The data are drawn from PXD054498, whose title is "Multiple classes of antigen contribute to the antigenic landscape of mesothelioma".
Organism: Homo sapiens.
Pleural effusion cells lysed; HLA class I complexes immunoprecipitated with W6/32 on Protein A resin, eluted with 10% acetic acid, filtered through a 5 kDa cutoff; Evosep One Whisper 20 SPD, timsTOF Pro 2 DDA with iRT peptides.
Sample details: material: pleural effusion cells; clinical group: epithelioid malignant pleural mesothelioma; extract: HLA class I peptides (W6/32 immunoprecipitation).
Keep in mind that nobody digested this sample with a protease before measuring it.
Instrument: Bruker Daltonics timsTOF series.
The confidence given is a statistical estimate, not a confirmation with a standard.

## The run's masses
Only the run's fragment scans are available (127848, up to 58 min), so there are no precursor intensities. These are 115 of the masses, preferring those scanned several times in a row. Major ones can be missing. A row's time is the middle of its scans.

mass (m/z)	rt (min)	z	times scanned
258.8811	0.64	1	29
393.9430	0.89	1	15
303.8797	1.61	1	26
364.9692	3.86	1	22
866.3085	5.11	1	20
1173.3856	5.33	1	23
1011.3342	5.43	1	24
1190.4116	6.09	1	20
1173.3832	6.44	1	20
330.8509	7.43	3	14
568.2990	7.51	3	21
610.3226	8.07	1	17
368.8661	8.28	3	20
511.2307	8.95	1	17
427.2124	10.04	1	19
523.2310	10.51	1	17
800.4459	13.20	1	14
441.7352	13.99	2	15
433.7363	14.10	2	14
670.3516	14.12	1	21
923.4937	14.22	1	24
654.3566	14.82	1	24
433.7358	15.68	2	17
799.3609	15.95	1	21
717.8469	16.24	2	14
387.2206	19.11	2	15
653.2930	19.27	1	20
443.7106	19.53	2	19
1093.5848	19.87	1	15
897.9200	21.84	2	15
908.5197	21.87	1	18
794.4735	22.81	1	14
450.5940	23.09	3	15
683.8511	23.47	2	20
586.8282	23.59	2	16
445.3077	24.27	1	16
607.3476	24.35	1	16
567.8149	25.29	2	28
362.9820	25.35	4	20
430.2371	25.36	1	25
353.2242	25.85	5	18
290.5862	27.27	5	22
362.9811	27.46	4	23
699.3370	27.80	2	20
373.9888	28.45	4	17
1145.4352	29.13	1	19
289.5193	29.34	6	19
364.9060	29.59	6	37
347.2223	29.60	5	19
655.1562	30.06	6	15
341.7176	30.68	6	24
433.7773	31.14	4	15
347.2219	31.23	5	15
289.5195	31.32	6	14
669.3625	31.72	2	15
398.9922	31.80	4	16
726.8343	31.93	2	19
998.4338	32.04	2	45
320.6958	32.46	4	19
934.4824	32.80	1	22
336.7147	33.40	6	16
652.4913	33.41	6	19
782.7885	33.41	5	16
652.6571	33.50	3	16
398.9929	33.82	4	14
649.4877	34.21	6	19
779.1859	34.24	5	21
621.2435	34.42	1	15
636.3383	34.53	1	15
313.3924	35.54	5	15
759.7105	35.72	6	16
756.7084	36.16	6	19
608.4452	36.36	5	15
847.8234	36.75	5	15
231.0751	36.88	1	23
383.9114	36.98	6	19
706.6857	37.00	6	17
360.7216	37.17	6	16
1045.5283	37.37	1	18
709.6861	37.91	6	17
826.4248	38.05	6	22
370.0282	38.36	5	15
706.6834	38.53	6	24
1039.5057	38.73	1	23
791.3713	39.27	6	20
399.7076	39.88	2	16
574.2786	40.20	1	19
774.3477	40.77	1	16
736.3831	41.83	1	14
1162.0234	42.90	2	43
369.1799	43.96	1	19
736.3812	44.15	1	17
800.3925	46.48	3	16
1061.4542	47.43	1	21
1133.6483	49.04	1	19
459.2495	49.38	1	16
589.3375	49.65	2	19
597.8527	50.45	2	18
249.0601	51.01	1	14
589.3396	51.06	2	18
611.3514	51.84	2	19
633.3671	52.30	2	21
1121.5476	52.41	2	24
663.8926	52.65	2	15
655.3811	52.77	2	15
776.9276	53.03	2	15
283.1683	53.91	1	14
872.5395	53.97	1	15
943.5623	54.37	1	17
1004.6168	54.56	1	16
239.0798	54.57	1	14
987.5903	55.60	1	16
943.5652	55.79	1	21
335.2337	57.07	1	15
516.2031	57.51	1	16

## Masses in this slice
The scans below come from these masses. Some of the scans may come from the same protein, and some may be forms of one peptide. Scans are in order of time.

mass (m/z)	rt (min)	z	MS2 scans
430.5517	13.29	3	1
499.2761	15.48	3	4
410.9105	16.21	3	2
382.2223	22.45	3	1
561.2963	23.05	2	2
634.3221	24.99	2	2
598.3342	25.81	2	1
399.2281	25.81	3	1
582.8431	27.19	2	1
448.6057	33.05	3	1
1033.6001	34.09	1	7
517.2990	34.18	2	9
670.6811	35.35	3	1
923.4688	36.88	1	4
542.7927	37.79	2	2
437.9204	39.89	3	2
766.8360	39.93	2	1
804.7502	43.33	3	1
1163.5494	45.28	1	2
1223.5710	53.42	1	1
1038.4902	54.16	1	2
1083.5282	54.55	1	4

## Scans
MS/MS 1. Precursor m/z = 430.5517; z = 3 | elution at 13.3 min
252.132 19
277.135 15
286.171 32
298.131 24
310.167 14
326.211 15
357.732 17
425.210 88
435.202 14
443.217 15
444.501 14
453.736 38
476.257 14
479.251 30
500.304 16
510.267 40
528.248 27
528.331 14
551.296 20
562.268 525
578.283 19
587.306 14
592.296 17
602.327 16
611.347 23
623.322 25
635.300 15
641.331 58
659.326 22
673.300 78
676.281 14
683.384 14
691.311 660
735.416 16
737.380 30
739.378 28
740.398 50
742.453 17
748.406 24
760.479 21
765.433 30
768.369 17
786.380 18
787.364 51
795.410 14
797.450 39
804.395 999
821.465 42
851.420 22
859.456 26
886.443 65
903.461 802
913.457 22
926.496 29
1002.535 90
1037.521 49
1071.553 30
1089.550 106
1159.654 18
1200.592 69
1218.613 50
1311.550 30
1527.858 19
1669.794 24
Top candidate: AESVVLEHRSY (very strong)
Matched peaks: 286.171 int SVV; 425.210 y3; 479.251 int VLEH; 562.268 y4; 673.300 y5-H2O; 691.311 y5; 786.380 y6-H2O; 787.364 y6-NH3; 804.395 y6; 886.443 y7-NH3; 903.461 y7; 1002.535 y8; 1071.553 y9-H2O; 1089.550 y9; 1200.592 y10-H2O; 1218.613 y10

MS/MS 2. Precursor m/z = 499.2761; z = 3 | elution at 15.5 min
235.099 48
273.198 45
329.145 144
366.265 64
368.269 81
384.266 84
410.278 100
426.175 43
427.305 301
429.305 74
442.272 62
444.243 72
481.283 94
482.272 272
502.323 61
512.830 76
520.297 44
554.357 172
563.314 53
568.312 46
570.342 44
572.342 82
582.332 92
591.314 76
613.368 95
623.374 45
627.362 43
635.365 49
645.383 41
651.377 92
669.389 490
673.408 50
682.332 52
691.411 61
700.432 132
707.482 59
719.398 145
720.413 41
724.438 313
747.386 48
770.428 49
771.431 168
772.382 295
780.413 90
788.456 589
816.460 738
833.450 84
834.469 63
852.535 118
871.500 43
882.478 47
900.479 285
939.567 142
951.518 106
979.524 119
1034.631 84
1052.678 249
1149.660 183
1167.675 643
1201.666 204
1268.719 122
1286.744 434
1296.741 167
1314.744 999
Top candidate: RVKDPKKSLDFY (very strong)
Matched peaks: 329.145 y2; 384.266 b3; 444.243 int KSLD; 481.283 b4-H2O; 482.272 b4-NH3; 554.357 int PKKSL; 669.389 int PKKSLD; 724.438 b6; 772.382 y6; 852.535 b7; 900.479 y7; 939.567 b8; 979.524 y8-H2O; 1034.631 b9-H2O; 1149.660 b10-H2O; 1167.675 b10; 1286.744 a11; 1296.741 b11-H2O; 1314.744 b11

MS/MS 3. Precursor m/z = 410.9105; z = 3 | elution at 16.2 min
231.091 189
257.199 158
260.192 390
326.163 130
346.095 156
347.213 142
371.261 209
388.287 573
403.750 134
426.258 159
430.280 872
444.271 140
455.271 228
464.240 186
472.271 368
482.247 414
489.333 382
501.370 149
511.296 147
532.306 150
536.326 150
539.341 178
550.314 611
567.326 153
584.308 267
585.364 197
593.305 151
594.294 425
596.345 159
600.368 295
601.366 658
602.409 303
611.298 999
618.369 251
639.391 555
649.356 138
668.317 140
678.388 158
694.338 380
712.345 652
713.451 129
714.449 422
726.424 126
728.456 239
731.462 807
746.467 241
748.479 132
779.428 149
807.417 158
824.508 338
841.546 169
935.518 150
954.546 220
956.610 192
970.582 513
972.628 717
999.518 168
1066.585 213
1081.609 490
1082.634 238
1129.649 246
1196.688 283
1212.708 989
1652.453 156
Top candidate: EELKETIKKL (very strong)
Matched peaks: 231.091 a2; 260.192 y2; 371.261 y3-NH3; 388.287 y3; 430.280 y7++; 472.271 int LKET; 482.247 b4-H2O; 501.370 y4; 550.314 b9++; 602.409 y5; 611.298 b5-H2O; 712.345 b6-H2O; 713.451 y6-H2O; 731.462 y6; 841.546 y7-H2O; 972.628 y8; 1081.609 b9-H2O

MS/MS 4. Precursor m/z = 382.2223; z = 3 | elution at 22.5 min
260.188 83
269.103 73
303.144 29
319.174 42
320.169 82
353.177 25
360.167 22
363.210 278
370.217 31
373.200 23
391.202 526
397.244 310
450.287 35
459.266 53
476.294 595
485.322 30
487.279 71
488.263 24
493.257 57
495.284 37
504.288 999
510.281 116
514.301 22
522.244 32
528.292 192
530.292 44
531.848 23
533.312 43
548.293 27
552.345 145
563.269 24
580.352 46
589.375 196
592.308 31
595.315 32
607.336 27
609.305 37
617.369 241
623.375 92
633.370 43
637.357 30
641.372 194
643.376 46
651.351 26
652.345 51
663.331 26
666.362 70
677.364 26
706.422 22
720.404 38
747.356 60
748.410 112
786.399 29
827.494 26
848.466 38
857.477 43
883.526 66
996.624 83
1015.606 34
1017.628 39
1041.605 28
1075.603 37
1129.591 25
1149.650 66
Top candidate: RYALIMHKL (very strong)
Matched peaks: 260.188 y2; 269.103 int MH; 303.144 b2-NH3; 320.169 b2; 363.210 a3; 373.200 b3-H2O; 391.202 b3; 397.244 y3; 476.294 a4; 504.288 b4; 510.281 y4-H2O; 528.292 y4; 589.375 a5; 617.369 b5; 641.372 y5; 720.404 a6; 748.410 b6

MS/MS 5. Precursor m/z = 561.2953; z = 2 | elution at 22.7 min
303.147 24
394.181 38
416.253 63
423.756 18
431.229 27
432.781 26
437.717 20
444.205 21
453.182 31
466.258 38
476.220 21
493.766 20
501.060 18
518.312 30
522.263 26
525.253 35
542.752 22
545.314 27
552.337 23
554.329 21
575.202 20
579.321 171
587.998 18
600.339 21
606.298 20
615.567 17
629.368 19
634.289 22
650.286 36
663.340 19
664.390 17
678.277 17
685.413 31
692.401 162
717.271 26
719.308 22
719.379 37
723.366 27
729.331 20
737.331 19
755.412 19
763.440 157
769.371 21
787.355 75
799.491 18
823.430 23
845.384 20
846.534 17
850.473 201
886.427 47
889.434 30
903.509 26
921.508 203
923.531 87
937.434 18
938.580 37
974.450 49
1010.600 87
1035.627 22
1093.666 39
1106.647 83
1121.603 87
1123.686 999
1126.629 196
Top candidate: AEASALYGRAL (very strong)
Matched peaks: 416.253 y4; 579.321 y5; 692.401 y6; 763.440 y7; 850.473 y8; 921.508 y9

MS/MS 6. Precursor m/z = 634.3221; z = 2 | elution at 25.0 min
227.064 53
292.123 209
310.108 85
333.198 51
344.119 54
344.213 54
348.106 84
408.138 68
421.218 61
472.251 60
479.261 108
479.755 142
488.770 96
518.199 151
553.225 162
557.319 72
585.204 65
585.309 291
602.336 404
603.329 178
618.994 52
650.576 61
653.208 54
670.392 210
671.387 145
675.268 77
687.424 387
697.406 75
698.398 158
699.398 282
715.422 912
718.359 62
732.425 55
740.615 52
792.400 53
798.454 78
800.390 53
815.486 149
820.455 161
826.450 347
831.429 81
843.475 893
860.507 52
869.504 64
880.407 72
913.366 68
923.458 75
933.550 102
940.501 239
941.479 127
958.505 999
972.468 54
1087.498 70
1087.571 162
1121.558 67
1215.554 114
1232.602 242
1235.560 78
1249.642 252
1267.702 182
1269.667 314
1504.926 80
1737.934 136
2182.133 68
Top candidate: QIRGFIQDQY (strong)
Matched peaks: 292.123 y2-H2O; 408.138 y3-NH3; 479.755 b8++; 553.225 y4; 585.309 b5-NH3; 602.336 b5; 603.329 b5 iso1; 687.424 a6; 697.406 b6-H2O; 698.398 b6-NH3; 715.422 b6; 815.486 a7; 826.450 b7-NH3; 843.475 b7; 940.501 b8-H2O; 941.479 b8-NH3; 958.505 b8; 1121.558 y9-H2O

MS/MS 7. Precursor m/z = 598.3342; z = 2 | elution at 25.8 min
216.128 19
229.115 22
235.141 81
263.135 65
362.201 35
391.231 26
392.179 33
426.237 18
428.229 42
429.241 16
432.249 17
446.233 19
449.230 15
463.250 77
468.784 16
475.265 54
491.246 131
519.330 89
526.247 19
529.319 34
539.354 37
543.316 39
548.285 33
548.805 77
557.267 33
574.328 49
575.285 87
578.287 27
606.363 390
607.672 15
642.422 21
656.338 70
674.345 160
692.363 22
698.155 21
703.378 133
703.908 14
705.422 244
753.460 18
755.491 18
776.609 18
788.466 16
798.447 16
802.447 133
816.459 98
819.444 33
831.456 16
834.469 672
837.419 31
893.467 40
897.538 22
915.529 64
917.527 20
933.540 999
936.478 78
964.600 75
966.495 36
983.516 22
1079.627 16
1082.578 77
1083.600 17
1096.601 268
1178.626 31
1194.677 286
Top candidate: VYVEVSKMKI (very strong)
Matched peaks: 216.128 int SK; 229.115 int VE; 235.141 a2; 263.135 b2; 362.201 b3; 391.231 y3; 392.179 int YVE; 446.233 int VSKM; 463.250 a4; 475.265 int SKMK; 491.246 b4; 519.330 y4; 548.805 y9++; 606.363 y5; 705.422 y6; 816.459 y7-H2O; 834.469 y7; 915.529 y8-H2O; 933.540 y8; 936.478 b8; 1096.601 y9

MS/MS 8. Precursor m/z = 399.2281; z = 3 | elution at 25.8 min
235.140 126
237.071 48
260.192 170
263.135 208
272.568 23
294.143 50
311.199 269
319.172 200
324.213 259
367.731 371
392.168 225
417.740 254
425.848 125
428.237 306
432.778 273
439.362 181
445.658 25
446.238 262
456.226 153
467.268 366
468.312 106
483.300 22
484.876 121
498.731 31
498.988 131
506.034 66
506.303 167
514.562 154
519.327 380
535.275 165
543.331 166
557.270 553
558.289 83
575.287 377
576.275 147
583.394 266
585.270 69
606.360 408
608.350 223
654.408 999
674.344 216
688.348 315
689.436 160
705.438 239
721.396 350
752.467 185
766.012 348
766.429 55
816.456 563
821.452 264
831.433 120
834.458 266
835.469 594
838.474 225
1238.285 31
The same neutral mass as scan 7, at another charge and at about the same time. The peaks in common include that scan's b2, y4, y5, y6 and y7.
Top candidate: VYVEVSKMKI (very strong)
Matched peaks: 235.140 a2; 260.192 y2; 263.135 b2; 417.740 y7++; 446.238 int VSKM; 467.268 y8++; 519.327 y4; 606.360 y5; 705.438 y6; 816.456 y7-H2O; 834.458 y7

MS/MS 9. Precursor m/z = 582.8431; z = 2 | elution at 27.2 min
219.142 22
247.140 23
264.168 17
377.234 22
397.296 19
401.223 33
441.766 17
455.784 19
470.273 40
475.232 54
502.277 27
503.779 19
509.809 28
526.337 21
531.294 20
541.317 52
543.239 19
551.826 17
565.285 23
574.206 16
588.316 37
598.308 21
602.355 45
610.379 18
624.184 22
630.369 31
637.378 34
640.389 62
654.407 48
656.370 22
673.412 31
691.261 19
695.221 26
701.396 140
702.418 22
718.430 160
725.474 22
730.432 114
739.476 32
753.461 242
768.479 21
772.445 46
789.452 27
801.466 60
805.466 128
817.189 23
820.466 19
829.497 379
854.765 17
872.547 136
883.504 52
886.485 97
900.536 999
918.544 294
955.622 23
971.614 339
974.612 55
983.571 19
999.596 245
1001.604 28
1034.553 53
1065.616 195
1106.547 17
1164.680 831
Top candidate: VFLNRAKAVF (very strong)
Matched peaks: 219.142 a2; 247.140 b2; 441.766 b8-H2O++; 470.273 int NRAK; 531.294 int FLNR; 630.369 b5; 673.412 a6; 701.396 b6; 805.466 y7; 829.497 b7; 872.547 a8; 883.504 b8-NH3; 900.536 b8; 918.544 y8; 971.614 a9; 999.596 b9; 1065.616 y9; 1164.680 p

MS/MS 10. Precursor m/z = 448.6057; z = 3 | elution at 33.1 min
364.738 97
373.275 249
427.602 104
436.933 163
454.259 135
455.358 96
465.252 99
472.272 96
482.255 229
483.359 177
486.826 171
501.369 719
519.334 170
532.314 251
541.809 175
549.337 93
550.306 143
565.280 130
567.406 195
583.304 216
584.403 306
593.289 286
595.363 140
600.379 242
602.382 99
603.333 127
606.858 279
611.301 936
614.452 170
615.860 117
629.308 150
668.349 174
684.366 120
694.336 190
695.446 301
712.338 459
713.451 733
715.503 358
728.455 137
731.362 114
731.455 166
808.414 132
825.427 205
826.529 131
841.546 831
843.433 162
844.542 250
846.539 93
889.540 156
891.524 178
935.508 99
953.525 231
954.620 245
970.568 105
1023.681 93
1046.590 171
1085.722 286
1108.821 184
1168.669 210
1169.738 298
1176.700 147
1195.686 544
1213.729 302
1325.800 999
Relative to scan 3, the neutral mass is about 113.09 Da heavier. Shared peaks include scan 3's b9++. Shifted by that mass: scan 3's y2 to 373.275 (y3 here), y3 to 501.369 (y4 here), y4 to 614.452 (y5 here), y5 to 715.503 (y6 here), y6 to 844.542 (y7 here).
Top candidate: EELKETIKKLL (very strong)
Matched peaks: 373.275 y3; 472.272 int LKET; 482.255 b4-H2O; 483.359 y4-H2O; 486.826 y8++; 501.369 y4; 541.809 b9-NH3++; 550.306 b9++; 606.858 b10++; 611.301 b5-H2O; 614.452 y5; 629.308 b5; 712.338 b6-H2O; 715.503 y6; 825.427 b7-H2O; 826.529 y7-H2O; 843.433 b7; 844.542 y7; 953.525 b8-H2O; 954.620 y8-H2O; 1085.722 y9; 1195.686 b10-NH3

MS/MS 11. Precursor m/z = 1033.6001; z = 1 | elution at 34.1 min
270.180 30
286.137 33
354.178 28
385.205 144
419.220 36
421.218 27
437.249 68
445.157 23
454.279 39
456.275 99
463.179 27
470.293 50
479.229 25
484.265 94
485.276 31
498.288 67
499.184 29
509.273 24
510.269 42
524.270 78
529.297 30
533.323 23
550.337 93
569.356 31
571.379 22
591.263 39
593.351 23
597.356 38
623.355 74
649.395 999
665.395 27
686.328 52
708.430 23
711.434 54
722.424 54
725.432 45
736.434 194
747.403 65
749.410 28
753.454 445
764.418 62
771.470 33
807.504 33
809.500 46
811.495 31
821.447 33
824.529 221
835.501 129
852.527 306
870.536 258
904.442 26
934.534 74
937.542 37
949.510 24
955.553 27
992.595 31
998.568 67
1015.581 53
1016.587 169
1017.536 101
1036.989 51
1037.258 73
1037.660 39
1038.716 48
Top candidate: VIGDVIRVY (very strong)
Matched peaks: 270.180 b3; 286.137 int IGD; 385.205 b4; 437.249 y3; 456.275 a5; 484.265 b5; 485.276 b5 iso1; 550.337 y4; 569.356 a6; 597.356 b6; 649.395 y5; 736.434 b7-NH3; 747.403 y6-NH3; 753.454 b7; 764.418 y6; 821.447 y7; 824.529 a8; 835.501 b8-NH3; 852.527 b8; 934.534 y8; 1015.581 p-H2O; 1016.587 p-NH3

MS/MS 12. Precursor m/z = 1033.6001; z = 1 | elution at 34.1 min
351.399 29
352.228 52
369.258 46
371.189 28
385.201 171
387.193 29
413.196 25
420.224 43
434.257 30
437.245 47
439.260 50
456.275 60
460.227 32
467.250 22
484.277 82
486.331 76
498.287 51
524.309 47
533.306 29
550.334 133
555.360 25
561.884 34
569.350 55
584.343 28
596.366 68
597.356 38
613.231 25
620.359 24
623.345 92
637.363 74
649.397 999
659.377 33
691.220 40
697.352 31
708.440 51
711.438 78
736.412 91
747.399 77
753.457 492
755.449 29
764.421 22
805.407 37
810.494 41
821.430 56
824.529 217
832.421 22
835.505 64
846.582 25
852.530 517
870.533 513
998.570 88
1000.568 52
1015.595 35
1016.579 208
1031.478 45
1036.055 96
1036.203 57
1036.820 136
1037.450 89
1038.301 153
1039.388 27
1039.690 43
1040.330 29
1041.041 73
Same precursor as scan 11 and at about the same time. Recurring here: that scan's b6, b7, b8, y3, y4, y5, y6 and y7.
Top candidate: VIGDVIRVY (very strong)
Matched peaks: 369.258 int VIR; 385.201 b4; 437.245 y3; 456.275 a5; 484.277 b5; 533.306 y4-NH3; 550.334 y4; 597.356 b6; 649.397 y5; 736.412 b7-NH3; 747.399 y6-NH3; 753.457 b7; 764.421 y6; 821.430 y7; 824.529 a8; 835.505 b8-NH3; 852.530 b8; 1015.595 p-H2O; 1016.579 p-NH3

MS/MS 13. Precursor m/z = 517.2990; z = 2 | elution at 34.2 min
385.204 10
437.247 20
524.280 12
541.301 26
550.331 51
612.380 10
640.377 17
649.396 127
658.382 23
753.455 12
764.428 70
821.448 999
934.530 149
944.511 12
The same neutral mass as scan 11, in a different charge state and at about the same time. The peaks in common include that scan's b4, b7, y3, y4, y5, y6, y7 and y8.
Top candidate: VIGDVIRVY (very strong)
Matched peaks: 385.204 b4; 437.247 y3; 550.331 y4; 649.396 y5; 753.455 b7; 764.428 y6; 821.448 y7; 934.530 y8

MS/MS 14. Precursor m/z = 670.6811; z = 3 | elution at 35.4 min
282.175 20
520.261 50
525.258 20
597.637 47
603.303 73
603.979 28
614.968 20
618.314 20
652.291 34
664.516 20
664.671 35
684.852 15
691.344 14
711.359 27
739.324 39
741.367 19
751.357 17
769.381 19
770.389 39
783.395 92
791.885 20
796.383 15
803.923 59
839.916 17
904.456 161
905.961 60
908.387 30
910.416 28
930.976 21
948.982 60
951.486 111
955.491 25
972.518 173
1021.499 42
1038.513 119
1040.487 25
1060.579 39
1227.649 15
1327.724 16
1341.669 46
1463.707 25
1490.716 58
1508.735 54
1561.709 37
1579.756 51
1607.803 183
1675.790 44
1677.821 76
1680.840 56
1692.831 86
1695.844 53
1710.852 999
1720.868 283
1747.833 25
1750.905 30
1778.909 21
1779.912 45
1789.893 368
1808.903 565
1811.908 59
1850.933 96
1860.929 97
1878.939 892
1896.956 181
Top candidate: ISVPDRDPASPLRMANSAL (very strong)
Matched peaks: 282.175 b3-H2O; 603.979 y17+++; 664.671 p-H2O+++; 741.367 y14-NH3++; 783.395 b7; 803.923 b15++; 904.456 b17++; 930.976 b18-H2O++; 948.982 y18++; 951.486 b9; 955.491 y9-NH3; 972.518 y9; 1021.499 b10-NH3; 1038.513 b10; 1227.649 y12; 1692.831 y16-H2O; 1710.852 y16; 1720.868 b16; 1789.893 b17-H2O; 1850.933 a18; 1860.929 b18-H2O; 1878.939 b18; 1896.956 y18

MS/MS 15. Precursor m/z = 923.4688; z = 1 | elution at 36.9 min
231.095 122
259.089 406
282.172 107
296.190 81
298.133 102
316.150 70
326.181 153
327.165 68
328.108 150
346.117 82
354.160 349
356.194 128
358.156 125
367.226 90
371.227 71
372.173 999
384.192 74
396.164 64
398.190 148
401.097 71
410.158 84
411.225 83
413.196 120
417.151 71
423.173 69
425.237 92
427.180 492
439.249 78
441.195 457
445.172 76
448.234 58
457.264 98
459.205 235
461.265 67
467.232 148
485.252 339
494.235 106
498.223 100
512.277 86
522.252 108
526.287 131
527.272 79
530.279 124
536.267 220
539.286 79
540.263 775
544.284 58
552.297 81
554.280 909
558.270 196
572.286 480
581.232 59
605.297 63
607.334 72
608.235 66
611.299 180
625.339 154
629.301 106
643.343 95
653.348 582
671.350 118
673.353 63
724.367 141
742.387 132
Top candidate: EEILSVAY (very strong)
Matched peaks: 231.095 a2; 259.089 b2; 371.227 int LSVA; 372.173 b3; 457.264 a4; 485.252 b4; 544.284 a5; 552.297 y5; 554.280 b5-H2O; 572.286 b5; 653.348 b6-H2O; 671.350 b6; 724.367 b7-H2O; 742.387 b7

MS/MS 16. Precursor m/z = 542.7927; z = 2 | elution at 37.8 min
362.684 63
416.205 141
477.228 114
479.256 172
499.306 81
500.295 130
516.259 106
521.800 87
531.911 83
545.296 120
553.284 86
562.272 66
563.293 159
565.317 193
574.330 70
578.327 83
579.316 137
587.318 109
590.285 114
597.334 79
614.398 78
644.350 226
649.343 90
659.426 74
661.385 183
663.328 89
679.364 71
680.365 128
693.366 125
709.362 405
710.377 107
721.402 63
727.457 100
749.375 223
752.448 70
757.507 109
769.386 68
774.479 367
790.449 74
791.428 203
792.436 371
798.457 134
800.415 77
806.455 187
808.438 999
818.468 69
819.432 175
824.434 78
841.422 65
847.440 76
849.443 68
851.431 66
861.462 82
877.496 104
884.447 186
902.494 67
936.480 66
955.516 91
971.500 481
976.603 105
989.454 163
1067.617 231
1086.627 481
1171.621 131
Top candidate: LYVMVNAKF (very strong)
Matched peaks: 479.256 y4; 578.327 y5; 709.362 y6; 710.377 y6 iso1; 791.428 b7; 808.438 y7; 902.494 b8-NH3; 971.500 y8

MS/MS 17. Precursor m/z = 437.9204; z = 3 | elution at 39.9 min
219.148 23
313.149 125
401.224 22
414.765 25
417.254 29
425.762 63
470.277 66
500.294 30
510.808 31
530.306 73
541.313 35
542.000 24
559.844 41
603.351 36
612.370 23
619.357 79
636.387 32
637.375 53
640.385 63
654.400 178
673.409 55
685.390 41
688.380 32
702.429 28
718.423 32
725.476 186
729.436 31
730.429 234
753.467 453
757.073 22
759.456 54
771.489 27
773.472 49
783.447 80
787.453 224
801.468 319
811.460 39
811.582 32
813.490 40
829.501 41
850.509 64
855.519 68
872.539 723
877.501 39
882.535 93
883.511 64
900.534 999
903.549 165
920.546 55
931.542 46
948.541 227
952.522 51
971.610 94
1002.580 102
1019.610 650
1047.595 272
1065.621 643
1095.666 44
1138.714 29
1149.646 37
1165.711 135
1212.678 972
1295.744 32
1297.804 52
Against scan 9, the neutral mass is about 147.07 Da heavier. Shared peaks include that scan's b7 and b8. Shifted by that mass: scan 9's y7 to 952.522 (y8 here), y8 to 1065.621 (y9 here), y9 to 1212.678 (y10 here).
Top candidate: VFLNRAKAVFF (very strong)
Matched peaks: 219.148 a2; 313.149 y2; 470.277 int NRAK; 500.294 b9++; 612.370 b5-H2O; 811.460 b7-H2O; 829.501 b7; 872.539 a8; 882.535 b8-H2O; 883.511 b8-NH3; 900.534 b8; 952.522 y8; 1065.621 y9; 1212.678 y10

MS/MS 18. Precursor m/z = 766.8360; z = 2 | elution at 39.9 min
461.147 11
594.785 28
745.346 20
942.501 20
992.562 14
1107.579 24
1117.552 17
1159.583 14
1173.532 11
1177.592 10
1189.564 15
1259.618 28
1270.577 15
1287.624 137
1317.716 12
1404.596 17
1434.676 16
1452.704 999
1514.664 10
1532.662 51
Top candidate: no confident match

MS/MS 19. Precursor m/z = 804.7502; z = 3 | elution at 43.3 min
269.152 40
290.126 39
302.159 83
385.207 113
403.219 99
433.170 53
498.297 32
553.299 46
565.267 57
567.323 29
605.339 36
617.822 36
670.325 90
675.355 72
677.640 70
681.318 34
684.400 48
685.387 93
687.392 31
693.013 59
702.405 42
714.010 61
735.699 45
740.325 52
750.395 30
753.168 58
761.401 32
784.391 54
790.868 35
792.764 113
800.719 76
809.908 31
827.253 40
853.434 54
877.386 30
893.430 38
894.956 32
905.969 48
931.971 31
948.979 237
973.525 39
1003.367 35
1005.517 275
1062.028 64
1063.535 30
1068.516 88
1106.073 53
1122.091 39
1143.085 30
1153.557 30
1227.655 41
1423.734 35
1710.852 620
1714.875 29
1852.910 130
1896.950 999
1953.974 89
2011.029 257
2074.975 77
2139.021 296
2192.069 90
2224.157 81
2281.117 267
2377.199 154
Relative to scan 14, the neutral mass is about 402.21 Da heavier. Recurring here: that scan's y12, y16, y18 and y18++. Moved by the same mass: that scan's b18 to 2281.117 (b22 here).
Top candidate: TSTLISVPDRDPASPLRMANSAL (strong)
Matched peaks: 290.126 b3; 385.207 b4-H2O; 403.219 b4; 498.297 b5-H2O; 605.339 y12-H2O++; 684.400 b7-H2O; 702.405 b7; 894.956 b17-H2O++; 948.979 y18++; 1005.517 y19++; 1062.028 b20++; 1227.655 y12; 1423.734 b14-NH3; 1710.852 y16; 1896.950 y18; 2192.069 b21-H2O; 2224.157 y21; 2281.117 b22

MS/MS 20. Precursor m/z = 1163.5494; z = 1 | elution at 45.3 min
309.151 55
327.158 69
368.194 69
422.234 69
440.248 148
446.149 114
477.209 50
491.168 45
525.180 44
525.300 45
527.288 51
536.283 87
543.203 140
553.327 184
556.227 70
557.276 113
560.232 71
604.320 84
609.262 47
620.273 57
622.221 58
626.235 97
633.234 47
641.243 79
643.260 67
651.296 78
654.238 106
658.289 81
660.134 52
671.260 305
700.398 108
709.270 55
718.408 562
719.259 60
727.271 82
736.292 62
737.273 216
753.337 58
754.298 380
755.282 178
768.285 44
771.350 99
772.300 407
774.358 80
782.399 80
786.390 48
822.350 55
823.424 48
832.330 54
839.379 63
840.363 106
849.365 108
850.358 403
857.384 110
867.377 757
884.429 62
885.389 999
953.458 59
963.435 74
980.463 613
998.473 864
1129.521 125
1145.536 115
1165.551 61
Top candidate: SEDNPQTLLF (very strong)
Matched peaks: 440.248 int PQTL; 446.149 b4; 543.203 b5; 553.327 int PQTLL; 643.260 a6; 654.238 b6-NH3; 671.260 b6; 700.398 y6-H2O; 718.408 y6; 754.298 b7-H2O; 755.282 b7-NH3; 772.300 b7; 857.384 a8; 867.377 b8-H2O; 885.389 b8; 980.463 b9-H2O; 998.473 b9; 1145.536 p-H2O

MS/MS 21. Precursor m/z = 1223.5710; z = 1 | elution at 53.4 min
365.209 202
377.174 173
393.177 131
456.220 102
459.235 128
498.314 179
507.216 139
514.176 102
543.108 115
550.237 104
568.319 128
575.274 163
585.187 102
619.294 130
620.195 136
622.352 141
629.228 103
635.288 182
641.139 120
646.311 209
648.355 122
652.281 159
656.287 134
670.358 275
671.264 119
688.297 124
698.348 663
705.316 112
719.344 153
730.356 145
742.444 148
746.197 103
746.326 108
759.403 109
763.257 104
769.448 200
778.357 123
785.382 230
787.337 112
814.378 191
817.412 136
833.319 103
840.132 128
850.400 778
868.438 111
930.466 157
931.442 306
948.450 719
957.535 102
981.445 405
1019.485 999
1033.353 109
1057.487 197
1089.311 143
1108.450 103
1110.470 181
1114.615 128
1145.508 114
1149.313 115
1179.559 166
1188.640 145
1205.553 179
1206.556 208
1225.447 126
Top candidate: IEMPNISYAW (very strong)
Matched peaks: 456.220 int MPNI; 575.274 int PNISY; 646.311 int PNISYA; 670.358 a6; 698.348 b6; 785.382 b7; 850.400 y7; 948.450 b8; 981.445 y8; 1019.485 b9; 1110.470 y9; 1205.553 p-H2O; 1206.556 p-NH3

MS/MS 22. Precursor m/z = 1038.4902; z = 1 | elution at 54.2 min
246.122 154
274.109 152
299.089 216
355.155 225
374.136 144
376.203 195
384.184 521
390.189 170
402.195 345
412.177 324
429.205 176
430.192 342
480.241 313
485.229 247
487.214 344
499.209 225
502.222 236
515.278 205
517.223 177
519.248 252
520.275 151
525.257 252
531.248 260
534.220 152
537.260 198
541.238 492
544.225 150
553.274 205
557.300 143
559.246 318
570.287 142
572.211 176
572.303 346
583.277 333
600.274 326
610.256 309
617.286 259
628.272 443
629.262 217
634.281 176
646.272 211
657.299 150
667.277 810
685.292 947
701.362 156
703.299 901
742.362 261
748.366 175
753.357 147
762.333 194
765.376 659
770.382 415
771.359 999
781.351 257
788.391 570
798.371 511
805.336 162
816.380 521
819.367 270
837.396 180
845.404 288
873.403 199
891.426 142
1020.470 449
Top candidate: SWLDGSGLGF (very strong)
Matched peaks: 246.122 a2; 480.241 y5; 502.222 b4; 519.248 y6-H2O; 531.248 a5; 537.260 y6; 541.238 b5-H2O; 559.246 b5; 628.272 b6-H2O; 634.281 y7-H2O; 646.272 b6; 685.292 b7-H2O; 703.299 b7; 765.376 y8; 788.391 a8; 798.371 b8-H2O; 816.380 b8; 845.404 a9; 873.403 b9; 1020.470 p-H2O

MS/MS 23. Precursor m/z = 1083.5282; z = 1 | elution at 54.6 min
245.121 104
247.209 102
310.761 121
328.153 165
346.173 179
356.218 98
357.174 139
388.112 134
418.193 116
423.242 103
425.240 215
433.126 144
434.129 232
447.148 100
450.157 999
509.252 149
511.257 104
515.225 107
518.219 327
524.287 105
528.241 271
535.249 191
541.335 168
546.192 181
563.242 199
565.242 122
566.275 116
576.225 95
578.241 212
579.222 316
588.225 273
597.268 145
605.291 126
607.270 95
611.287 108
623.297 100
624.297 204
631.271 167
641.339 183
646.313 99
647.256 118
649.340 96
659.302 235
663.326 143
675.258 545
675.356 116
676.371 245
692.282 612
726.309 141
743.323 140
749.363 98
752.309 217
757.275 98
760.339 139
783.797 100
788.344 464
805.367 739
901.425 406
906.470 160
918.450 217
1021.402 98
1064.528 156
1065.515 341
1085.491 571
Top candidate: NYGDIELLF (very strong)
Matched peaks: 356.218 int IEL; 450.157 b4; 535.249 a5; 563.242 b5; 675.258 b6-NH3; 692.282 b6; 788.344 b7-NH3; 805.367 b7; 901.425 b8-NH3; 918.450 b8; 1065.515 p-H2O

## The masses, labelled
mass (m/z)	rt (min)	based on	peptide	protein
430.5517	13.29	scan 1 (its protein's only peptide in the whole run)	AESVVLEHRSY	CHID1 (rests on one peptide)
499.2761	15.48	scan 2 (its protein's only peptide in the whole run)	RVKDPKKSLDFY	GLO1 (rests on one peptide)
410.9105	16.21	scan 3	EELKETIKKL	DEK
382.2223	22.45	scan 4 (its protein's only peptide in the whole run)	RYALIMHKL	ZBTB11 (rests on one peptide)
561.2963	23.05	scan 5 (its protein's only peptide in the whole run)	AEASALYGRAL	TOMM34 (rests on one peptide)
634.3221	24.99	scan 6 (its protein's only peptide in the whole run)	QIRGFIQDQY	GATAD1 (rests on one peptide)
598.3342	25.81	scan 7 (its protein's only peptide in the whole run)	VYVEVSKMKI	NMI (rests on one peptide)
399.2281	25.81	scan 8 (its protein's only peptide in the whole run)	VYVEVSKMKI	NMI (rests on one peptide)
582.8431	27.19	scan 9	VFLNRAKAVF	GPNMB
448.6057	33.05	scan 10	EELKETIKKLL	DEK
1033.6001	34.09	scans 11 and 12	VIGDVIRVY	DDX21
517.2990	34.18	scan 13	VIGDVIRVY	DDX21
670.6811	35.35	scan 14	ISVPDRDPASPLRMANSAL	GPNMB
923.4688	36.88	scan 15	EEILSVAY	DDX21
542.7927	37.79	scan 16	LYVMVNAKF	CLNS1A
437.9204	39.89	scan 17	VFLNRAKAVFF	GPNMB
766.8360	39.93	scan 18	unknown	-
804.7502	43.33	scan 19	TSTLISVPDRDPASPLRMANSAL	GPNMB
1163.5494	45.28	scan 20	SEDNPQTLLF	DDX21 (or a close relative)
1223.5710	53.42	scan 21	IEMPNISYAW	DDX21
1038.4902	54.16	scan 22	SWLDGSGLGF	CLNS1A
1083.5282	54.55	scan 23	NYGDIELLF	TRRAP

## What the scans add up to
- Scans 3 and 10: 2 peptides of Protein DEK (DEK, P35659). These scans cover residues 323-333 of its 375 residues.
- Scans 9, 14, 17 and 19: 4 peptides of Transmembrane glycoprotein NMB (GPNMB, Q14956). These scans cover residues 479-501 and 543-553 of its 572 residues.
- Scans 11, 12, 13, 15, 20 and 21: 4 peptides of Nucleolar RNA helicase 2 (DDX21, Q9NR30). These scans cover residues 354-361, 365-374, 426-434 and 645-654 of its 783 residues. 1 of the peptides could also come from a close relative.
- Scans 16 and 22: 2 peptides of Methylosome subunit pICln (CLNS1A, P54105). These scans cover residues 45-54 and 78-86 of its 237 residues.